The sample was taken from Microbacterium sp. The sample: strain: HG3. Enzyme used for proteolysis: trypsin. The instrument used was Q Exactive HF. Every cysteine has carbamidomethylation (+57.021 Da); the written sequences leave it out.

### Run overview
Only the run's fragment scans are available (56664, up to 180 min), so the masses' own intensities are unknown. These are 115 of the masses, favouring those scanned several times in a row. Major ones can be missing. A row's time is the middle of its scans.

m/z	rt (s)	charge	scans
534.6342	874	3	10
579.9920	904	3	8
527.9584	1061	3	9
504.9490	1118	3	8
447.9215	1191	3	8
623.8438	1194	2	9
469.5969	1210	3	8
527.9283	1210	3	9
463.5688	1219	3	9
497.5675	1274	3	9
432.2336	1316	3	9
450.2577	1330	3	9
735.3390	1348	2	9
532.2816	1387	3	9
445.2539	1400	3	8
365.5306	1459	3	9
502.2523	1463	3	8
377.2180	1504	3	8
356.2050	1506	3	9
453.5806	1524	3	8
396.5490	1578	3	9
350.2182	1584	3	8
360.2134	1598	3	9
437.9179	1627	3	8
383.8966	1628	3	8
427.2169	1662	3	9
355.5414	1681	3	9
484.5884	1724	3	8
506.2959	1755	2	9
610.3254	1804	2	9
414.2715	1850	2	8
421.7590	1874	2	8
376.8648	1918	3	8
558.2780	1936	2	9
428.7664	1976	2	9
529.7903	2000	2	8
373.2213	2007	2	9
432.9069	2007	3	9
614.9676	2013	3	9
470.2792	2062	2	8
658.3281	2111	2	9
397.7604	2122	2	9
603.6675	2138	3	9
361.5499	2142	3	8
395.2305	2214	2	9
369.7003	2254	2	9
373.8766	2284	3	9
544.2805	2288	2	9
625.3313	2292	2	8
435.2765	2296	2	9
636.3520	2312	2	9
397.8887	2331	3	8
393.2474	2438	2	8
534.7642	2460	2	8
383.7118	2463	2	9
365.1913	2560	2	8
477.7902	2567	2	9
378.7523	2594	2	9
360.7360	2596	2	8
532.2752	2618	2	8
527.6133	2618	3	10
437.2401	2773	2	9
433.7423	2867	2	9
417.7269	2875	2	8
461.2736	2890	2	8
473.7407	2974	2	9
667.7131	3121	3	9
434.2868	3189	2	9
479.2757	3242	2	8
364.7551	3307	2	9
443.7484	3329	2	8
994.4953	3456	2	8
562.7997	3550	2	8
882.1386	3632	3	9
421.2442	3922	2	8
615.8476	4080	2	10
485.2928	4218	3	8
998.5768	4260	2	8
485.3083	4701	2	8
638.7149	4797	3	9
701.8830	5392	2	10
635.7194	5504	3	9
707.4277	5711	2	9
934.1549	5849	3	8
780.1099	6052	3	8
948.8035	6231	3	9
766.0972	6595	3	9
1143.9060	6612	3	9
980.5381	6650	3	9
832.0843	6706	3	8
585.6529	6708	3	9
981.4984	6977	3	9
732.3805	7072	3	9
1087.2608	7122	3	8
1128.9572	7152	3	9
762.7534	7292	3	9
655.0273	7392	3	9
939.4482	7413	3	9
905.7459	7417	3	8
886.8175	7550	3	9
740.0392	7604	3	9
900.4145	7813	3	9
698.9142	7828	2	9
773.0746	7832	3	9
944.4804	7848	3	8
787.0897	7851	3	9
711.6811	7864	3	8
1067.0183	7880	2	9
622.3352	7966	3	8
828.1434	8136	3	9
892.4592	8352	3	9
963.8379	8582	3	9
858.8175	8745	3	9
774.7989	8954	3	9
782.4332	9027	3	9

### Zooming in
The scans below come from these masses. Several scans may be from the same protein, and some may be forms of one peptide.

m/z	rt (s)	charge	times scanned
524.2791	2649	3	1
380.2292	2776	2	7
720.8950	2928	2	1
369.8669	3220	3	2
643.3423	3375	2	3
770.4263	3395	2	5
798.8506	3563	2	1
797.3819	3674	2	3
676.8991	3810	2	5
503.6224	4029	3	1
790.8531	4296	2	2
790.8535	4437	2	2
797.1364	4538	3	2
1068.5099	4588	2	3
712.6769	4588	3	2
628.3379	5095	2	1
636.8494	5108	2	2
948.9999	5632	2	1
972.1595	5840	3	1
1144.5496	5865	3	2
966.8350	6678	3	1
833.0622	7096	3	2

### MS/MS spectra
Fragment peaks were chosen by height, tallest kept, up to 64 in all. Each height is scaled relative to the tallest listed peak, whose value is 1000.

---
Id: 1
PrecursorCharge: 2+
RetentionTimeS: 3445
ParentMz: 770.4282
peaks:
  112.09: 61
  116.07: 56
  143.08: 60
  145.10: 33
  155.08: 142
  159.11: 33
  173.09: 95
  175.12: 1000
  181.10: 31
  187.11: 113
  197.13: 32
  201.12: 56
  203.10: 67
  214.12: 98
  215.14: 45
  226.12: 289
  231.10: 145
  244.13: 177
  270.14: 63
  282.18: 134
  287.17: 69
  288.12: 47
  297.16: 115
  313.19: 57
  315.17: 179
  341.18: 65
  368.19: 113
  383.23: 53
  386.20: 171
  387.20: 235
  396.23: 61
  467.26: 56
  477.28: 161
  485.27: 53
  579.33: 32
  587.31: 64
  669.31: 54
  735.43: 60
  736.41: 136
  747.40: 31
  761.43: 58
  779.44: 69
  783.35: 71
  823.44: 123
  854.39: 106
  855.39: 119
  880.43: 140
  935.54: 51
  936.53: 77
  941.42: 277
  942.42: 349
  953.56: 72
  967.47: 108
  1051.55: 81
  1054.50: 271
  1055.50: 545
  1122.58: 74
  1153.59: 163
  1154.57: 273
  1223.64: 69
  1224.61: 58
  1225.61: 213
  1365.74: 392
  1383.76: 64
What it could be:
* VSLTADLSPLRPDR | 0.90
Protein: Class II fructose-bisphosphatase (glpX, A0ACD4B3B9, Microbacterium maritypicum)
What each peak is:
y1 175.12
b13 1365.74
y3 387.20
y8++ 477.28
y6-NH3 736.41
b3-H2O 282.18
y7-NH3 823.44
b2 187.11
y9-NH3 1051.55
y8-NH3 936.53
y8 953.56
y11-NH3 1223.64
b6 587.31
imm(R-NH3) 112.09
y6-H2O 735.43
p-H2O++ 761.43
b4-H2O 383.23
y8-H2O 935.54
int TAD 288.12
a2 159.11
int PLRPD 579.33
Probably mixed in: ATAAAVLSANYMAER [z=2] - b2 173.09, b3 244.13, b4 315.17, b5 386.20, b6 485.27, y5 669.31, y6 783.35, y7 854.39, y8 941.42, y9 1054.50, y11 1224.61

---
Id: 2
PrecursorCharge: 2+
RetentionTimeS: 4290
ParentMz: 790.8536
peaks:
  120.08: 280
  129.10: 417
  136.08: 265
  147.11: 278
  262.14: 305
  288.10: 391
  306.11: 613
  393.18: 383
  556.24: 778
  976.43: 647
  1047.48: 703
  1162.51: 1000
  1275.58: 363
What it could be:
* GTM[Oxidation]LDASSVFYMDK | 0.99
Protein: a variant or close relative of Class II fructose-bisphosphatase (glpX, A0ACD4B3B9, Microbacterium maritypicum)
What each peak is:
y10 1162.51
y4 556.24
y9 1047.48
y8 976.43
b3 306.11
y1-H2O 129.10
b3-H2O 288.10
y3 393.18
y11 1275.58
y2 262.14
imm(F) 120.08
y1 147.11
imm(Y) 136.08

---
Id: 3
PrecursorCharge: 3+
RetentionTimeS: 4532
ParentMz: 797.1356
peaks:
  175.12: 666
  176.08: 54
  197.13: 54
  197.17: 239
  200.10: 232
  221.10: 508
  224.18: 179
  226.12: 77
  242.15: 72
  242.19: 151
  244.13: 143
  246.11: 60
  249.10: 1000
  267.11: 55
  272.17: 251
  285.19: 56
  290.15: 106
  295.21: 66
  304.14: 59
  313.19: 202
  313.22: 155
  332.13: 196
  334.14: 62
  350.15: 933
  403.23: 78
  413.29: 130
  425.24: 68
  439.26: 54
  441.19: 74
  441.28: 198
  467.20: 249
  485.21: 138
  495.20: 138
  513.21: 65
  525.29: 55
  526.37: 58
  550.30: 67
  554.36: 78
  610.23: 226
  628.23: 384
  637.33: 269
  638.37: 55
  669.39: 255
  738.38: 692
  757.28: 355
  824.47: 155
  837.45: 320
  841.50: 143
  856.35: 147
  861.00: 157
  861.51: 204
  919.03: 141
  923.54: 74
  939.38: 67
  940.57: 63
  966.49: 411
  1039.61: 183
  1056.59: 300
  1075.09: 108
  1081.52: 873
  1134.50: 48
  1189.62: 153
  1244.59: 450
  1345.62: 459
What it could be:
* KLAGALDKPVDEIVVSVLNRPR | 0.90
Protein: Class II fructose-bisphosphatase (glpX, A0ACD4B3B9, Microbacterium maritypicum)
What each peak is:
y1 175.12
b7 669.39
y2 272.17
int AGA 200.10
y15++ isotope 861.51
int LAGA 313.19
b5 441.28
b2-H2O 224.18
y15++ 861.00
b3 313.22
y7-NH3 824.47
b2 242.19
y7 841.50
a5 413.29
b6 554.36
y8-NH3 923.54
int LAG 242.15
b3-H2O 295.21
y8 940.57
a6 526.37
y5-NH3 638.37
y4-NH3 525.29
b9-NH3++ 439.26

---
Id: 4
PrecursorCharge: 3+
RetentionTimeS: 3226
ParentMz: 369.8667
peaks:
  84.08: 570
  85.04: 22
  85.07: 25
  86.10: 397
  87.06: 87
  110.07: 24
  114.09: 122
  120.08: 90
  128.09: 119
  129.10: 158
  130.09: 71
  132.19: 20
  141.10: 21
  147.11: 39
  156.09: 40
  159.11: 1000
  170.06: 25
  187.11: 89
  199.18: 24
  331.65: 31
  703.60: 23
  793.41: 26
What it could be:
* MSRTTDVVAK | 0.25
Protein: Ribosome maturation factor RimM (rimM, A0ACD4B1K8, Microbacterium maritypicum), if the peptide is right
What each peak is:
y3++ 159.11
imm(K-NH3) 84.08
y1-H2O 129.10
y1-NH3 130.09
y1 147.11

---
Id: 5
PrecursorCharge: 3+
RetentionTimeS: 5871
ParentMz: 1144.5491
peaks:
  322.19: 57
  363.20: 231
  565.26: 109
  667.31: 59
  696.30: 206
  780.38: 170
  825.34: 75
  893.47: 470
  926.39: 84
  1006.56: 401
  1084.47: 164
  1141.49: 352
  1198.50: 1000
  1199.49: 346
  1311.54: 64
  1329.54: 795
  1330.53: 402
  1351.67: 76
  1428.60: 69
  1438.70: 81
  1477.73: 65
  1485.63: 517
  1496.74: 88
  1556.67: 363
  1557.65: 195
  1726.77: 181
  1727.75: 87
What it could be:
* ALHTEDLLITDESGPIGLAGVMGGGTTEMSDSTR | 0.99
What each peak is:
y12 1198.50
y13 1329.54
y15 1485.63
b8 893.47
b9 1006.56
y16 1556.67
y11 1141.49
y3 363.20
y6 696.30
y18 1726.77
b7 780.38
y10 1084.47
y5 565.26
y8 926.39
b13 1438.70
b12 1351.67
y7 825.34
y14 1428.60
b30++ 1477.73
y13-H2O 1311.54
b6 667.31
b3 322.19

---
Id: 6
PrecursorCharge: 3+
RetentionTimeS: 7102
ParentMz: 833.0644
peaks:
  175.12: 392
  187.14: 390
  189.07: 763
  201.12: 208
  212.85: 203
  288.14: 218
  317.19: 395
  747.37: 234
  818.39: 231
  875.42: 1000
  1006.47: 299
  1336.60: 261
What it could be:
* GMVAFEGIDKLMAQMGADVTDAAR | 0.90
What each peak is:
y9 875.42
b2 189.07
y3 317.19
y1 175.12
y10 1006.47
y13 1336.60
y7 747.37
y8 818.39
b3 288.14
int VT 201.12

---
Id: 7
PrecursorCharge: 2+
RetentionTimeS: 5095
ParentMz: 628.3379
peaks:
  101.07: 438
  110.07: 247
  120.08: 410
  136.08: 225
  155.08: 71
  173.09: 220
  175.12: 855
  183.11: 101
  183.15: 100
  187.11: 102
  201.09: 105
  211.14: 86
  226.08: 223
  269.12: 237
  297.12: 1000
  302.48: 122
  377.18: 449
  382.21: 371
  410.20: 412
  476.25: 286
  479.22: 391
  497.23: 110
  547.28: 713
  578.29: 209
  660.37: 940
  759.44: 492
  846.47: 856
What it could be:
* [Gln->pyro-Glu]-QNALSVIAVSDR | 0.99
Protein: Class II fructose-bisphosphatase (glpX, A0ACD4B3B9, Microbacterium maritypicum)
What each peak is:
b3 297.12
y6 660.37
y8 846.47
y1 175.12
y5 547.28
y7 759.44
y3 377.18
imm(Q) 101.07
b4 410.20
b5-H2O 479.22
a4 382.21
y4 476.25
a3 269.12
b2 226.08
b6-H2O 578.29
b5 497.23
int SV 187.11

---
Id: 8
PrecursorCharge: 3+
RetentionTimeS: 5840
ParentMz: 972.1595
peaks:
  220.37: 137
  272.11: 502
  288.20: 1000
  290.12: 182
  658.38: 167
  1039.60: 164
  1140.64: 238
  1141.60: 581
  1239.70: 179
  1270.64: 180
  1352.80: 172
What it could be:
* GTMLDASSVFYM[Oxidation]DKLVTGPAGVGVVDIR | 0.90
Protein: a variant or close relative of Class II fructose-bisphosphatase (glpX, A0ACD4B3B9, Microbacterium maritypicum)
What each peak is:
y2 288.20
b3-H2O 272.11
y12 1140.64
b3 290.12
y13 1239.70
y14 1352.80
y6 658.38
y11 1039.60

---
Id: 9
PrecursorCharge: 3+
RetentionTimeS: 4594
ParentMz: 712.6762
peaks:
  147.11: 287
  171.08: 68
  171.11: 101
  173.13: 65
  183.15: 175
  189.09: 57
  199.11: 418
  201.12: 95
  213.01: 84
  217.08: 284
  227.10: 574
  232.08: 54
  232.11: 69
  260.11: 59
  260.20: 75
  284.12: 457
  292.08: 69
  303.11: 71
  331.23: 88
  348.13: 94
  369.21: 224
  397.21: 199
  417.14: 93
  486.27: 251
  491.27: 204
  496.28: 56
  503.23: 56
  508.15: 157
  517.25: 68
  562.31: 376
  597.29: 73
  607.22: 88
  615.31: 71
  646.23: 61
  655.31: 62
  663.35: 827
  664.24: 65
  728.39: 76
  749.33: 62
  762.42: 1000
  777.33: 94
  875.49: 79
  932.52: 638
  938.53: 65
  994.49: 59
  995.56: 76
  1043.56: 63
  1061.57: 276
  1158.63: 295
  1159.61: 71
What it could be:
* TDMCVGIGGSPEGIVTACAIK | 0.99
Protein: a variant or close relative of Class II fructose-bisphosphatase (glpX, A0ACD4B3B9, Microbacterium maritypicum)
What each peak is:
y7 762.42
y6 663.35
y9 932.52
int PE 227.10
int PEG 284.12
int PE-CO 199.11
y5 562.31
y11 1158.63
y1 147.11
b2 217.08
y10 1061.57
y4 491.27
int PEGI 397.21
b4 508.15
int GI 171.11
int VT 201.12
b3 348.13
b7 777.33
y3 331.23
b5 607.22
y8 875.49
y15-NH3++ 728.39
y2 260.20
int ACA 303.11
int MC 292.08
int CV-CO 232.11
int VT-CO 173.13
b6 664.24
y10-H2O 1043.56
a7 749.33
b6-H2O 646.23
int CV 260.11
a2 189.09
int PEGIV 496.28
int AC 232.08

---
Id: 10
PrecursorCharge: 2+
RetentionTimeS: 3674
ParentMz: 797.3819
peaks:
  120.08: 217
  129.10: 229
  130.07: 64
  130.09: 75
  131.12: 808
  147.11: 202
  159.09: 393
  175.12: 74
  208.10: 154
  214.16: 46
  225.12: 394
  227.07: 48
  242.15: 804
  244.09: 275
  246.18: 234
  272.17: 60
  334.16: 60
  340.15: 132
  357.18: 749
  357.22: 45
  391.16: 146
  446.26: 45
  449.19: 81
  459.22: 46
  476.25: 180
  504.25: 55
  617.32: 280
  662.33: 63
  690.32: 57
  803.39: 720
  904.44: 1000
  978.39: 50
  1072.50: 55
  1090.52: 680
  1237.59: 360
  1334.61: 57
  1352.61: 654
What it could be:
* LQDFWTGEGNAEVK | 0.99
What each peak is:
y9 904.44
b2 242.15
b3 357.18
y8 803.39
y10 1090.52
y12 1352.61
b2-NH3 225.12
imm(W) 159.09
y11 1237.59
y6 617.32
int QD 244.09
y2 246.18
y1-H2O 129.10
imm(F) 120.08
y1 147.11
a4 476.25
int QDF 391.16
b3-NH3 340.15
int DFW 449.19
y1-NH3 130.09
a5 662.33
int FW 334.16
b5 690.32
y12-H2O 1334.61
b4 504.25
y10-H2O 1072.50
a2 214.16
y4 446.26
y3-H2O 357.22

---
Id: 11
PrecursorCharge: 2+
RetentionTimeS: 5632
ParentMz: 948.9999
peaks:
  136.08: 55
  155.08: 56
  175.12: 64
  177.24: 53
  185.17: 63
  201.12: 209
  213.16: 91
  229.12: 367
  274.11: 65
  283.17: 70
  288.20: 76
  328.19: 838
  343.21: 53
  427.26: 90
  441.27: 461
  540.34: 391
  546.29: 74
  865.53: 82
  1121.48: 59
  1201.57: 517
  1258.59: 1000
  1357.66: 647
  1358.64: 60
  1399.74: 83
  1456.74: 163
What it could be:
* DLVLVVGPEGGISDEELR | 0.99
What each peak is:
y12 1258.59
b3 328.19
y13 1357.66
y11 1201.57
b4 441.27
b5 540.34
b2 229.12
a2 201.12
y14 1456.74
int LV 213.16
y2 288.20
y4 546.29
y1 175.12
int LV-CO 185.17
int GP 155.08

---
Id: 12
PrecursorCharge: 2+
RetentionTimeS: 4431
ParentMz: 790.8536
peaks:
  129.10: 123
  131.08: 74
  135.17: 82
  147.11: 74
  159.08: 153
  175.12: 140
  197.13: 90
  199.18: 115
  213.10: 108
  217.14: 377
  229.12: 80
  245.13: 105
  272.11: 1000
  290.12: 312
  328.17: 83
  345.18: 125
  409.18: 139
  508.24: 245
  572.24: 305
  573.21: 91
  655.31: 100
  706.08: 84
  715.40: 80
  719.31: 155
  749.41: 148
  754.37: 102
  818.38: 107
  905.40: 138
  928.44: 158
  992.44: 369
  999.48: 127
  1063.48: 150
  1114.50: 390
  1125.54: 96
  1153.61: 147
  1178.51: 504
What it could be:
* GTMLDASSVFYM[Oxidation]DK | 0.99
Protein: a variant or close relative of Class II fructose-bisphosphatase (glpX, A0ACD4B3B9, Microbacterium maritypicum)
What each peak is:
b3-H2O 272.11
y10 1178.51
y10-CH4SO 1114.50
int ML-CO 217.14
y8 992.44
b3 290.12
y4 572.24
y4-CH4SO 508.24
y8-CH4SO 928.44
y5 719.31
b2 159.08
y9 1063.48
y3 409.18
y7 905.40
y9-CH4SO 999.48
y3-CH4SO 345.18
y1-H2O 129.10
y6 818.38
int ML 245.13
y5-CH4SO 655.31
int LD 229.12
a2 131.08
y1 147.11

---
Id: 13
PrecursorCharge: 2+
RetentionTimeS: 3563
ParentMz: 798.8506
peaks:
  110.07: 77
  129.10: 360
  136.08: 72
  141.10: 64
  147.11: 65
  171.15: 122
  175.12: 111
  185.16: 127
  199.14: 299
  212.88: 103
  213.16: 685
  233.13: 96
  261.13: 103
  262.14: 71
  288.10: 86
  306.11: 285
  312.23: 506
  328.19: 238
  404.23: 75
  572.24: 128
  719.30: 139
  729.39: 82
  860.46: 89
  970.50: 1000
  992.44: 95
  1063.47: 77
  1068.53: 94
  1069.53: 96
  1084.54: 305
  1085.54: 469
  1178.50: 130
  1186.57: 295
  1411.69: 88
Compared with scan 2, this peptide measures about 15.99 Da heavier. Recurring here: scan 2's b3, y1 and y2. Moved by the same mass: scan 2's y4 to 572.24, y8 to 992.44, y9 to 1063.47, y10 to 1178.50.
What it could be:
* GTM[Oxidation]LDASSVFYM[Oxidation]DK | 0.99
Protein: a variant or close relative of Class II fructose-bisphosphatase (glpX, A0ACD4B3B9, Microbacterium maritypicum)
What each peak is:
y1-H2O 129.10
b3 306.11
y5 719.30
y10 1178.50
y4 572.24
y8 992.44
b3-H2O 288.10
y9 1063.47
imm(Y) 136.08
y2 262.14
y1 147.11

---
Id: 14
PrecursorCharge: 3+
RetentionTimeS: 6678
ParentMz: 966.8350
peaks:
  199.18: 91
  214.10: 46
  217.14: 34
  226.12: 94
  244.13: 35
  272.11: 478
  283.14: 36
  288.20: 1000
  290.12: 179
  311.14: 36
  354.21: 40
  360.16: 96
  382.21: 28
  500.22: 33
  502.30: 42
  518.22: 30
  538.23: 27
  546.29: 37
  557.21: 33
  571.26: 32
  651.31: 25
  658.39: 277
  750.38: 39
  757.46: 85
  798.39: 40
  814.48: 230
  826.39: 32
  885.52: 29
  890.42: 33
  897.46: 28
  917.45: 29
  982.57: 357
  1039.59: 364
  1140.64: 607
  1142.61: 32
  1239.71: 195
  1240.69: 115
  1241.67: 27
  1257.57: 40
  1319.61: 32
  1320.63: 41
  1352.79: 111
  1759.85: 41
Compared with scan 8, this peptide measures about 15.97 Da lighter. Shared peaks include that scan's b3, y2, y6, y11, y12, y13 and y14.
What it could be:
* GTMLDASSVFYMDKLVTGPAGVGVVDIR | 0.90
Protein: a variant or close relative of Class II fructose-bisphosphatase (glpX, A0ACD4B3B9, Microbacterium maritypicum)
What each peak is:
y2 288.20
y12 1140.64
b3-H2O 272.11
y11 1039.59
y10 982.57
y6 658.39
y8 814.48
y13 1239.71
b3 290.12
y14 1352.79
int MLD 360.16
int GPA 226.12
y7 757.46
y4 502.30
int GPAG 283.14
int FY 311.14
int DK 244.13
int FYMD 557.21
b5-H2O 500.22
b6-H2O 571.26
b5 518.22
y9 885.52
int PAGVG 382.21
int YMDK 538.23

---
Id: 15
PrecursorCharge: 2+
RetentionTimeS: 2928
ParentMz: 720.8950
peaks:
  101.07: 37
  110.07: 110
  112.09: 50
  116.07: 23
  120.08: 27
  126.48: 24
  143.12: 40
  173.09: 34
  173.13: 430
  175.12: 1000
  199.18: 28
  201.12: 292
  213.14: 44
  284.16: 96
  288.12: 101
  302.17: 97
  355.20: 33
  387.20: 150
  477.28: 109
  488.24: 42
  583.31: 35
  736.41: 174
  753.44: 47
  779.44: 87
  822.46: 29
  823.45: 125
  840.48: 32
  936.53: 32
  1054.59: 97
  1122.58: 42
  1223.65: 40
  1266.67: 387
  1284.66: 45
Against scan 1, the neutral mass is about 99.07 Da lighter. The peaks in common include scan 1's y1, y3 and y8++. Moved by the same mass: that scan's b6 to 488.24 (b5 here), b13 to 1266.67 (b12 here).
What it could be:
* SLTADLSPLRPDR | 0.99
Protein: Class II fructose-bisphosphatase (glpX, A0ACD4B3B9, Microbacterium maritypicum)
What each peak is:
y1 175.12
a2 173.13
b12 1266.67
b2 201.12
y6-NH3 736.41
y3 387.20
y7-NH3 823.45
y8++ 477.28
int TAD 288.12
b3 302.17
b10 1054.59
b3-H2O 284.16
imm(R-NH3) 112.09
y6 753.44
y10-NH3 1122.58
b5 488.24
y11-NH3 1223.65
b6-H2O 583.31
int TA 173.09
b4-H2O 355.20
y8-NH3 936.53
y7-H2O 822.46

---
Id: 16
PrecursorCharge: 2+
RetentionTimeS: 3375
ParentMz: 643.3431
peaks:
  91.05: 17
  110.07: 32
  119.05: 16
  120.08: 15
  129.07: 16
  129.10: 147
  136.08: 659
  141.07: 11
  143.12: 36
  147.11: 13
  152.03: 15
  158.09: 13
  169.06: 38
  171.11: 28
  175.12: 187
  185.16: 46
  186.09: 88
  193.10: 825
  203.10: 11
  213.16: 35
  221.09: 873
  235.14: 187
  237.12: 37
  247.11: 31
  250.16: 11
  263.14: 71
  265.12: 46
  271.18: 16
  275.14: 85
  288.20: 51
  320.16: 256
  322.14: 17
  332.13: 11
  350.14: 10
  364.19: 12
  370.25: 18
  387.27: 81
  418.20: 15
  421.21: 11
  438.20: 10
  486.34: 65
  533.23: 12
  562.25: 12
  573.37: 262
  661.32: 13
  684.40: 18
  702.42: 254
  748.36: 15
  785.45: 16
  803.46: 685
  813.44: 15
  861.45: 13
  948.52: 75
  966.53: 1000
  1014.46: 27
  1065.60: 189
What it could be:
* GYVYTESVVLR | 0.99
Protein: Class II fructose-bisphosphatase (glpX, A0ACD4B3B9, Microbacterium maritypicum)
What each peak is:
y8 966.53
b2 221.09
a2 193.10
y7 803.46
imm(Y) 136.08
y5 573.37
b3 320.16
y6 702.42
y9 1065.60
y1 175.12
int YV-CO 235.14
y3 387.27
y8-H2O 948.52
int YV 263.14
y4 486.34
y2 288.20
int YT 265.12
int VL-CO 185.16
int YT-CO 237.12
int VL 213.16
int YT-H2O 247.11
y3-NH3 370.25
y6-H2O 684.40
y7-H2O 785.45
y2-NH3 271.18
y1-NH3 158.09
int VYT 364.19

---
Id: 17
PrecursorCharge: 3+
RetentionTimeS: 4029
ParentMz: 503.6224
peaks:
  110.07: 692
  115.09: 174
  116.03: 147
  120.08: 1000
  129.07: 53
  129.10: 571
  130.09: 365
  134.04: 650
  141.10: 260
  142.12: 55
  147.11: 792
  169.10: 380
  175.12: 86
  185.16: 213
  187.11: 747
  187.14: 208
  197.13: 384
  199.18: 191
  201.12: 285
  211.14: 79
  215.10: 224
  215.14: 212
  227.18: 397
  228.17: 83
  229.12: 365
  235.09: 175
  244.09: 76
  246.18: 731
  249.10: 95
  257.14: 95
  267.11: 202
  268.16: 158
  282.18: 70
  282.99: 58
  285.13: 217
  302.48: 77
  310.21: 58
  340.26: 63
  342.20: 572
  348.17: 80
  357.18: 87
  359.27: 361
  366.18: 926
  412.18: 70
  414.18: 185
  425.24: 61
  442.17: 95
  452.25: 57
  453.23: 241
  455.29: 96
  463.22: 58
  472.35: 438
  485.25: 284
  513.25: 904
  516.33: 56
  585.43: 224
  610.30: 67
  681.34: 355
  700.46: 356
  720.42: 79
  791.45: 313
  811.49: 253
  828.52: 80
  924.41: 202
What it could be:
* VEHFPAQDLLIVK | 0.99
Protein: Ribosome maturation factor RimM (rimM, A0ACD4B1K8, Microbacterium maritypicum)
What each peak is:
imm(F) 120.08
b3 366.18
b4 513.25
y1 147.11
y2 246.18
imm(H) 110.07
int DLL 342.20
y1-H2O 129.10
y4 472.35
int LL 227.18
int PA 169.10
y1-NH3 130.09
b2 229.12
y3 359.27
y6 700.46
b6 681.34
a2 201.12
a4 485.25
int PA-CO 141.10
y7-NH3 811.49
y5 585.43
int HF 285.13
b8 924.41
int EH 267.11
int LL-CO 199.18
int EHF 414.18
int DLLI 455.29
int HF-CO 257.14
int EH-H2O 249.10
int QDL 357.18
y2-H2O 228.17
y7 828.52
b3-H2O 348.17
int QD 244.09
int PAQD 412.18
b5 610.30
int LLI 340.26

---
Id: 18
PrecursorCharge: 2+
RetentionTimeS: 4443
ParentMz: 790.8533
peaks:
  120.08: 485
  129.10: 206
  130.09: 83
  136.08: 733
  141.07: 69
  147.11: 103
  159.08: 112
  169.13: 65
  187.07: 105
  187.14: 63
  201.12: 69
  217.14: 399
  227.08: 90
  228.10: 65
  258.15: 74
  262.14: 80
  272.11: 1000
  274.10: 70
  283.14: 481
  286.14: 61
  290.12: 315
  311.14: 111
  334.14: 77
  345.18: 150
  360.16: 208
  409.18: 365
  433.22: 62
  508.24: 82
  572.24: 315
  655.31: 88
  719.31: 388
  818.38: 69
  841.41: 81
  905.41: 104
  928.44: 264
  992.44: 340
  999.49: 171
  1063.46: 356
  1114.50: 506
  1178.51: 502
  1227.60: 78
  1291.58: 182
Same precursor as scan 12 and at about the same time. The peaks in common include scan 12's y1, y3, y4, y5, y6, y7, y8 and y10.
What it could be:
* GTMLDASSVFYM[Oxidation]DK | 0.99
Protein: a variant or close relative of Class II fructose-bisphosphatase (glpX, A0ACD4B3B9, Microbacterium maritypicum)
What each peak is:
b3-H2O 272.11
imm(Y) 136.08
y10 1178.51
imm(F) 120.08
int FY-CO 283.14
y5 719.31
y3 409.18
y8 992.44
y4 572.24
b3 290.12
y8-CH4SO 928.44
int MLD 360.16
y1-H2O 129.10
y11 1291.58
b2 159.08
int FY 311.14
int DA 187.07
y7 905.41
y1 147.11
y5-CH4SO 655.31
y1-NH3 130.09
y4-CH4SO 508.24
y7-CH4SO 841.41
y2 262.14
y11-CH4SO 1227.60
int DAS 274.10
y6 818.38
b2-H2O 141.07

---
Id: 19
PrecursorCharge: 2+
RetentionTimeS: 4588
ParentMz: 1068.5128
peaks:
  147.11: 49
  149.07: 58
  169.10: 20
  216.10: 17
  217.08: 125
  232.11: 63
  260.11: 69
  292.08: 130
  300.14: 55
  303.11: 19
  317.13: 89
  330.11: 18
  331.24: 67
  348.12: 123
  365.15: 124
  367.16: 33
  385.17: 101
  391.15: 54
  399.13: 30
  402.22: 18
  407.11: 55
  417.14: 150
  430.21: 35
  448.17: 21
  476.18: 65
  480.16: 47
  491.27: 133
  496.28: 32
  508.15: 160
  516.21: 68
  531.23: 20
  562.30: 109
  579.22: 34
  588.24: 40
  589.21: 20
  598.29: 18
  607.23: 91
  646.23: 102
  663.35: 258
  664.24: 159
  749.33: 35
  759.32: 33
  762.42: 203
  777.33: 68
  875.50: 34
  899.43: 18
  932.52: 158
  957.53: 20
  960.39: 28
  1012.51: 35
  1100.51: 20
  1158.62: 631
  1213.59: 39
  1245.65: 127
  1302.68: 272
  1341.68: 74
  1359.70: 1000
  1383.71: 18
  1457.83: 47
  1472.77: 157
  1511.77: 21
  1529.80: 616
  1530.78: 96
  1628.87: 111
The same neutral mass as scan 9, in a different charge state and at about the same time. Shared peaks include scan 9's y3, y4, y5, y6, y7, y8, y9 and y11.
What it could be:
* TDMCVGIGGSPEGIVTACAIK | 0.99
Protein: a variant or close relative of Class II fructose-bisphosphatase (glpX, A0ACD4B3B9, Microbacterium maritypicum)
What each peak is:
y14 1359.70
y11 1158.62
y16 1529.80
y13 1302.68
y6 663.35
y7 762.42
b4 508.15
b6 664.24
y9 932.52
y15 1472.77
y4 491.27
int MC 292.08
y12 1245.65
b2 217.08
b3 348.12
y17 1628.87
y5 562.30
b6-H2O 646.23
b5 607.23
int CVG 317.13
y14-H2O 1341.68
int CV 260.11
b7 777.33
y3 331.24
int CV-CO 232.11
int DMC 407.11
int MCV 391.15
y1 147.11
a4 480.16
a7 749.33
int CVGI 430.21
y8 875.50
a5 579.22
b7-H2O 759.32
int PEGIV 496.28
b10-H2O 960.39
int MCVG 448.17
b5-H2O 589.21
int ACA 303.11
b3-H2O 330.11

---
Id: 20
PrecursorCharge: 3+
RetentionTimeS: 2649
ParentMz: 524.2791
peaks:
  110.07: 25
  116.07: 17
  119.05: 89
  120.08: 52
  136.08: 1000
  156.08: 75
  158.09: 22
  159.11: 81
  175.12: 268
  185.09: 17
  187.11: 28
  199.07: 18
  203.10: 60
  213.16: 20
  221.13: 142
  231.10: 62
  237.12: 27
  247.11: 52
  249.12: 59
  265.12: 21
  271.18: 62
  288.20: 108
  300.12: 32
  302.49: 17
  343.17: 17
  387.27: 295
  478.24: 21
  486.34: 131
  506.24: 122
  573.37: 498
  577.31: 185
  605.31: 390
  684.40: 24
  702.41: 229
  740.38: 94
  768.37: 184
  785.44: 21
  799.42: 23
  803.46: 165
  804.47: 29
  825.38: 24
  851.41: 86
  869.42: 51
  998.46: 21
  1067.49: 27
Against scan 16, the neutral mass is about 285.14 Da heavier. Shared peaks include scan 16's y1, y2, y3, y4, y5, y6 and y7. Shifted by that mass: scan 16's b2 to 506.24 (b4 here), b3 to 605.31 (b5 here).
What it could be:
* ERGYVYTESVVLR | 0.99
Protein: Class II fructose-bisphosphatase (glpX, A0ACD4B3B9, Microbacterium maritypicum)
What each peak is:
imm(Y) 136.08
y5 573.37
b5 605.31
y3 387.27
y1 175.12
y6 702.41
a5 577.31
b6 768.37
y7 803.46
y4 486.34
b4 506.24
y2 288.20
a6 740.38
b7-H2O 851.41
int SV-CO 159.11
int TE 231.10
y2-NH3 271.18
int TE-CO 203.10
int YT-H2O 247.11
b7 869.42
int SV 187.11
b9-H2O 1067.49
int YT-CO 237.12
y6-H2O 684.40
y1-NH3 158.09
int YT 265.12
b8 998.46
a4 478.24
int VL 213.16
b3 343.17

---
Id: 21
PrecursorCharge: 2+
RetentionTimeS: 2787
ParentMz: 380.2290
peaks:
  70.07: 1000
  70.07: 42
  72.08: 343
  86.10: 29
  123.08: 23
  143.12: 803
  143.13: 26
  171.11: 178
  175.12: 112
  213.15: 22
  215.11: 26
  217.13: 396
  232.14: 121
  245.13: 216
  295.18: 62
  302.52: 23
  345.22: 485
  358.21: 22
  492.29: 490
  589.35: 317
What it could be:
* AVPFIGR | 0.99
Protein: Class II fructose-bisphosphatase (glpX, A0ACD4B3B9, Microbacterium maritypicum)
What each peak is:
imm(P) 70.07
a2 143.12
y4 492.29
y3 345.22
int PF-CO 217.13
imm(V) 72.08
y5 589.35
int PF 245.13
b2 171.11
y2 232.14
y1 175.12
y5++ 295.18
imm(L/I) 86.10
y2-NH3 215.11
int PFI 358.21

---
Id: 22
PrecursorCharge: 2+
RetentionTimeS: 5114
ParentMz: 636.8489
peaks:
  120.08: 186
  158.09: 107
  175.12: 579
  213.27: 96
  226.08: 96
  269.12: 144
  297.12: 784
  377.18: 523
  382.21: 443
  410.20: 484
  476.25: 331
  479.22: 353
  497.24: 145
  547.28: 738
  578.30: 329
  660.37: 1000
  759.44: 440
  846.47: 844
Compared with scan 7, this peptide measures about 17.02 Da heavier. Recurring here: that scan's y1, y3, y4, y5, y6, y7 and y8.
What it could be:
* QNALSVIAVSDR | 0.99
Protein: Class II fructose-bisphosphatase (glpX, A0ACD4B3B9, Microbacterium maritypicum)
What each peak is:
y6 660.37
y8 846.47
b3-NH3 297.12
y5 547.28
y1 175.12
y3 377.18
b4-NH3 410.20
y7 759.44
y4 476.25
b5-NH3 497.24
y1-NH3 158.09
b2-NH3 226.08

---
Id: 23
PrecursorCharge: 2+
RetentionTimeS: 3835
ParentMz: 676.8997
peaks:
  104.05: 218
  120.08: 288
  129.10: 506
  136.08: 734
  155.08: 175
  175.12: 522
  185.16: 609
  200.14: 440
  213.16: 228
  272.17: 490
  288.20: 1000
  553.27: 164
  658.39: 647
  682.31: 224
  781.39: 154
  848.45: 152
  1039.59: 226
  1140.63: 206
Relative to scan 14, this peptide measures about 1545.70 Da lighter. The peaks in common include scan 14's y2, y6, y11 and y12.
What it could be:
* LVTGPAGVGVVDIR | 0.90
Protein: Class II fructose-bisphosphatase (glpX, A0ACD4B3B9, Microbacterium maritypicum)
What each peak is:
y2 288.20
y6 658.39
a2 185.16
y1 175.12
b2 213.16
y11 1039.59
y12 1140.63
int GP 155.08

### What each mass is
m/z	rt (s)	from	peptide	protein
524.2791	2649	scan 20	ERGYVYTESVVLR	glpX
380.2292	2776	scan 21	AVPFIGR	glpX
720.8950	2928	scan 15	SLTADLSPLRPDR	glpX
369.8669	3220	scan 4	MSRTTDVVAK (only a guess)	rimM, if the peptide is right
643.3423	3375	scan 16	GYVYTESVVLR	glpX
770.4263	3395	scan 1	VSLTADLSPLRPDR	glpX
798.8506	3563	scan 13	GTM[Oxidation]LDASSVFYM[Oxidation]DK	a variant or close relative of glpX
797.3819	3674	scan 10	LQDFWTGEGNAEVK	-
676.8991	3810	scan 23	LVTGPAGVGVVDIR	glpX
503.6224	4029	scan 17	VEHFPAQDLLIVK	rimM
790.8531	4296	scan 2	GTM[Oxidation]LDASSVFYMDK	a variant or close relative of glpX
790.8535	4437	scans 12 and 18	GTMLDASSVFYM[Oxidation]DK	a variant or close relative of glpX
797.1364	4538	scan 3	KLAGALDKPVDEIVVSVLNRPR	glpX
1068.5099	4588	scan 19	TDMCVGIGGSPEGIVTACAIK	a variant or close relative of glpX
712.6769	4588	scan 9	TDMCVGIGGSPEGIVTACAIK	a variant or close relative of glpX
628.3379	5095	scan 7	[Gln->pyro-Glu]-QNALSVIAVSDR	glpX
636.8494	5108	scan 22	QNALSVIAVSDR	glpX
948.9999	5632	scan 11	DLVLVVGPEGGISDEELR	-
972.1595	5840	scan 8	GTMLDASSVFYM[Oxidation]DKLVTGPAGVGVVDIR	a variant or close relative of glpX
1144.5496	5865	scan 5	ALHTEDLLITDESGPIGLAGVMGGGTTEMSDSTR	-
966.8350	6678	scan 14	GTMLDASSVFYMDKLVTGPAGVGVVDIR	a variant or close relative of glpX
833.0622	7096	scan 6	GMVAFEGIDKLMAQMGADVTDAAR	-

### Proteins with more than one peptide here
- Scans 1, 2, 3, 7, 8, 9, 12, 13, 14, 15, 16, 18, 19, 20, 21, 22 and 23: 11 peptides of Class II fructose-bisphosphatase (glpX, A0ACD4B3B9, Microbacterium maritypicum) or of its close relatives.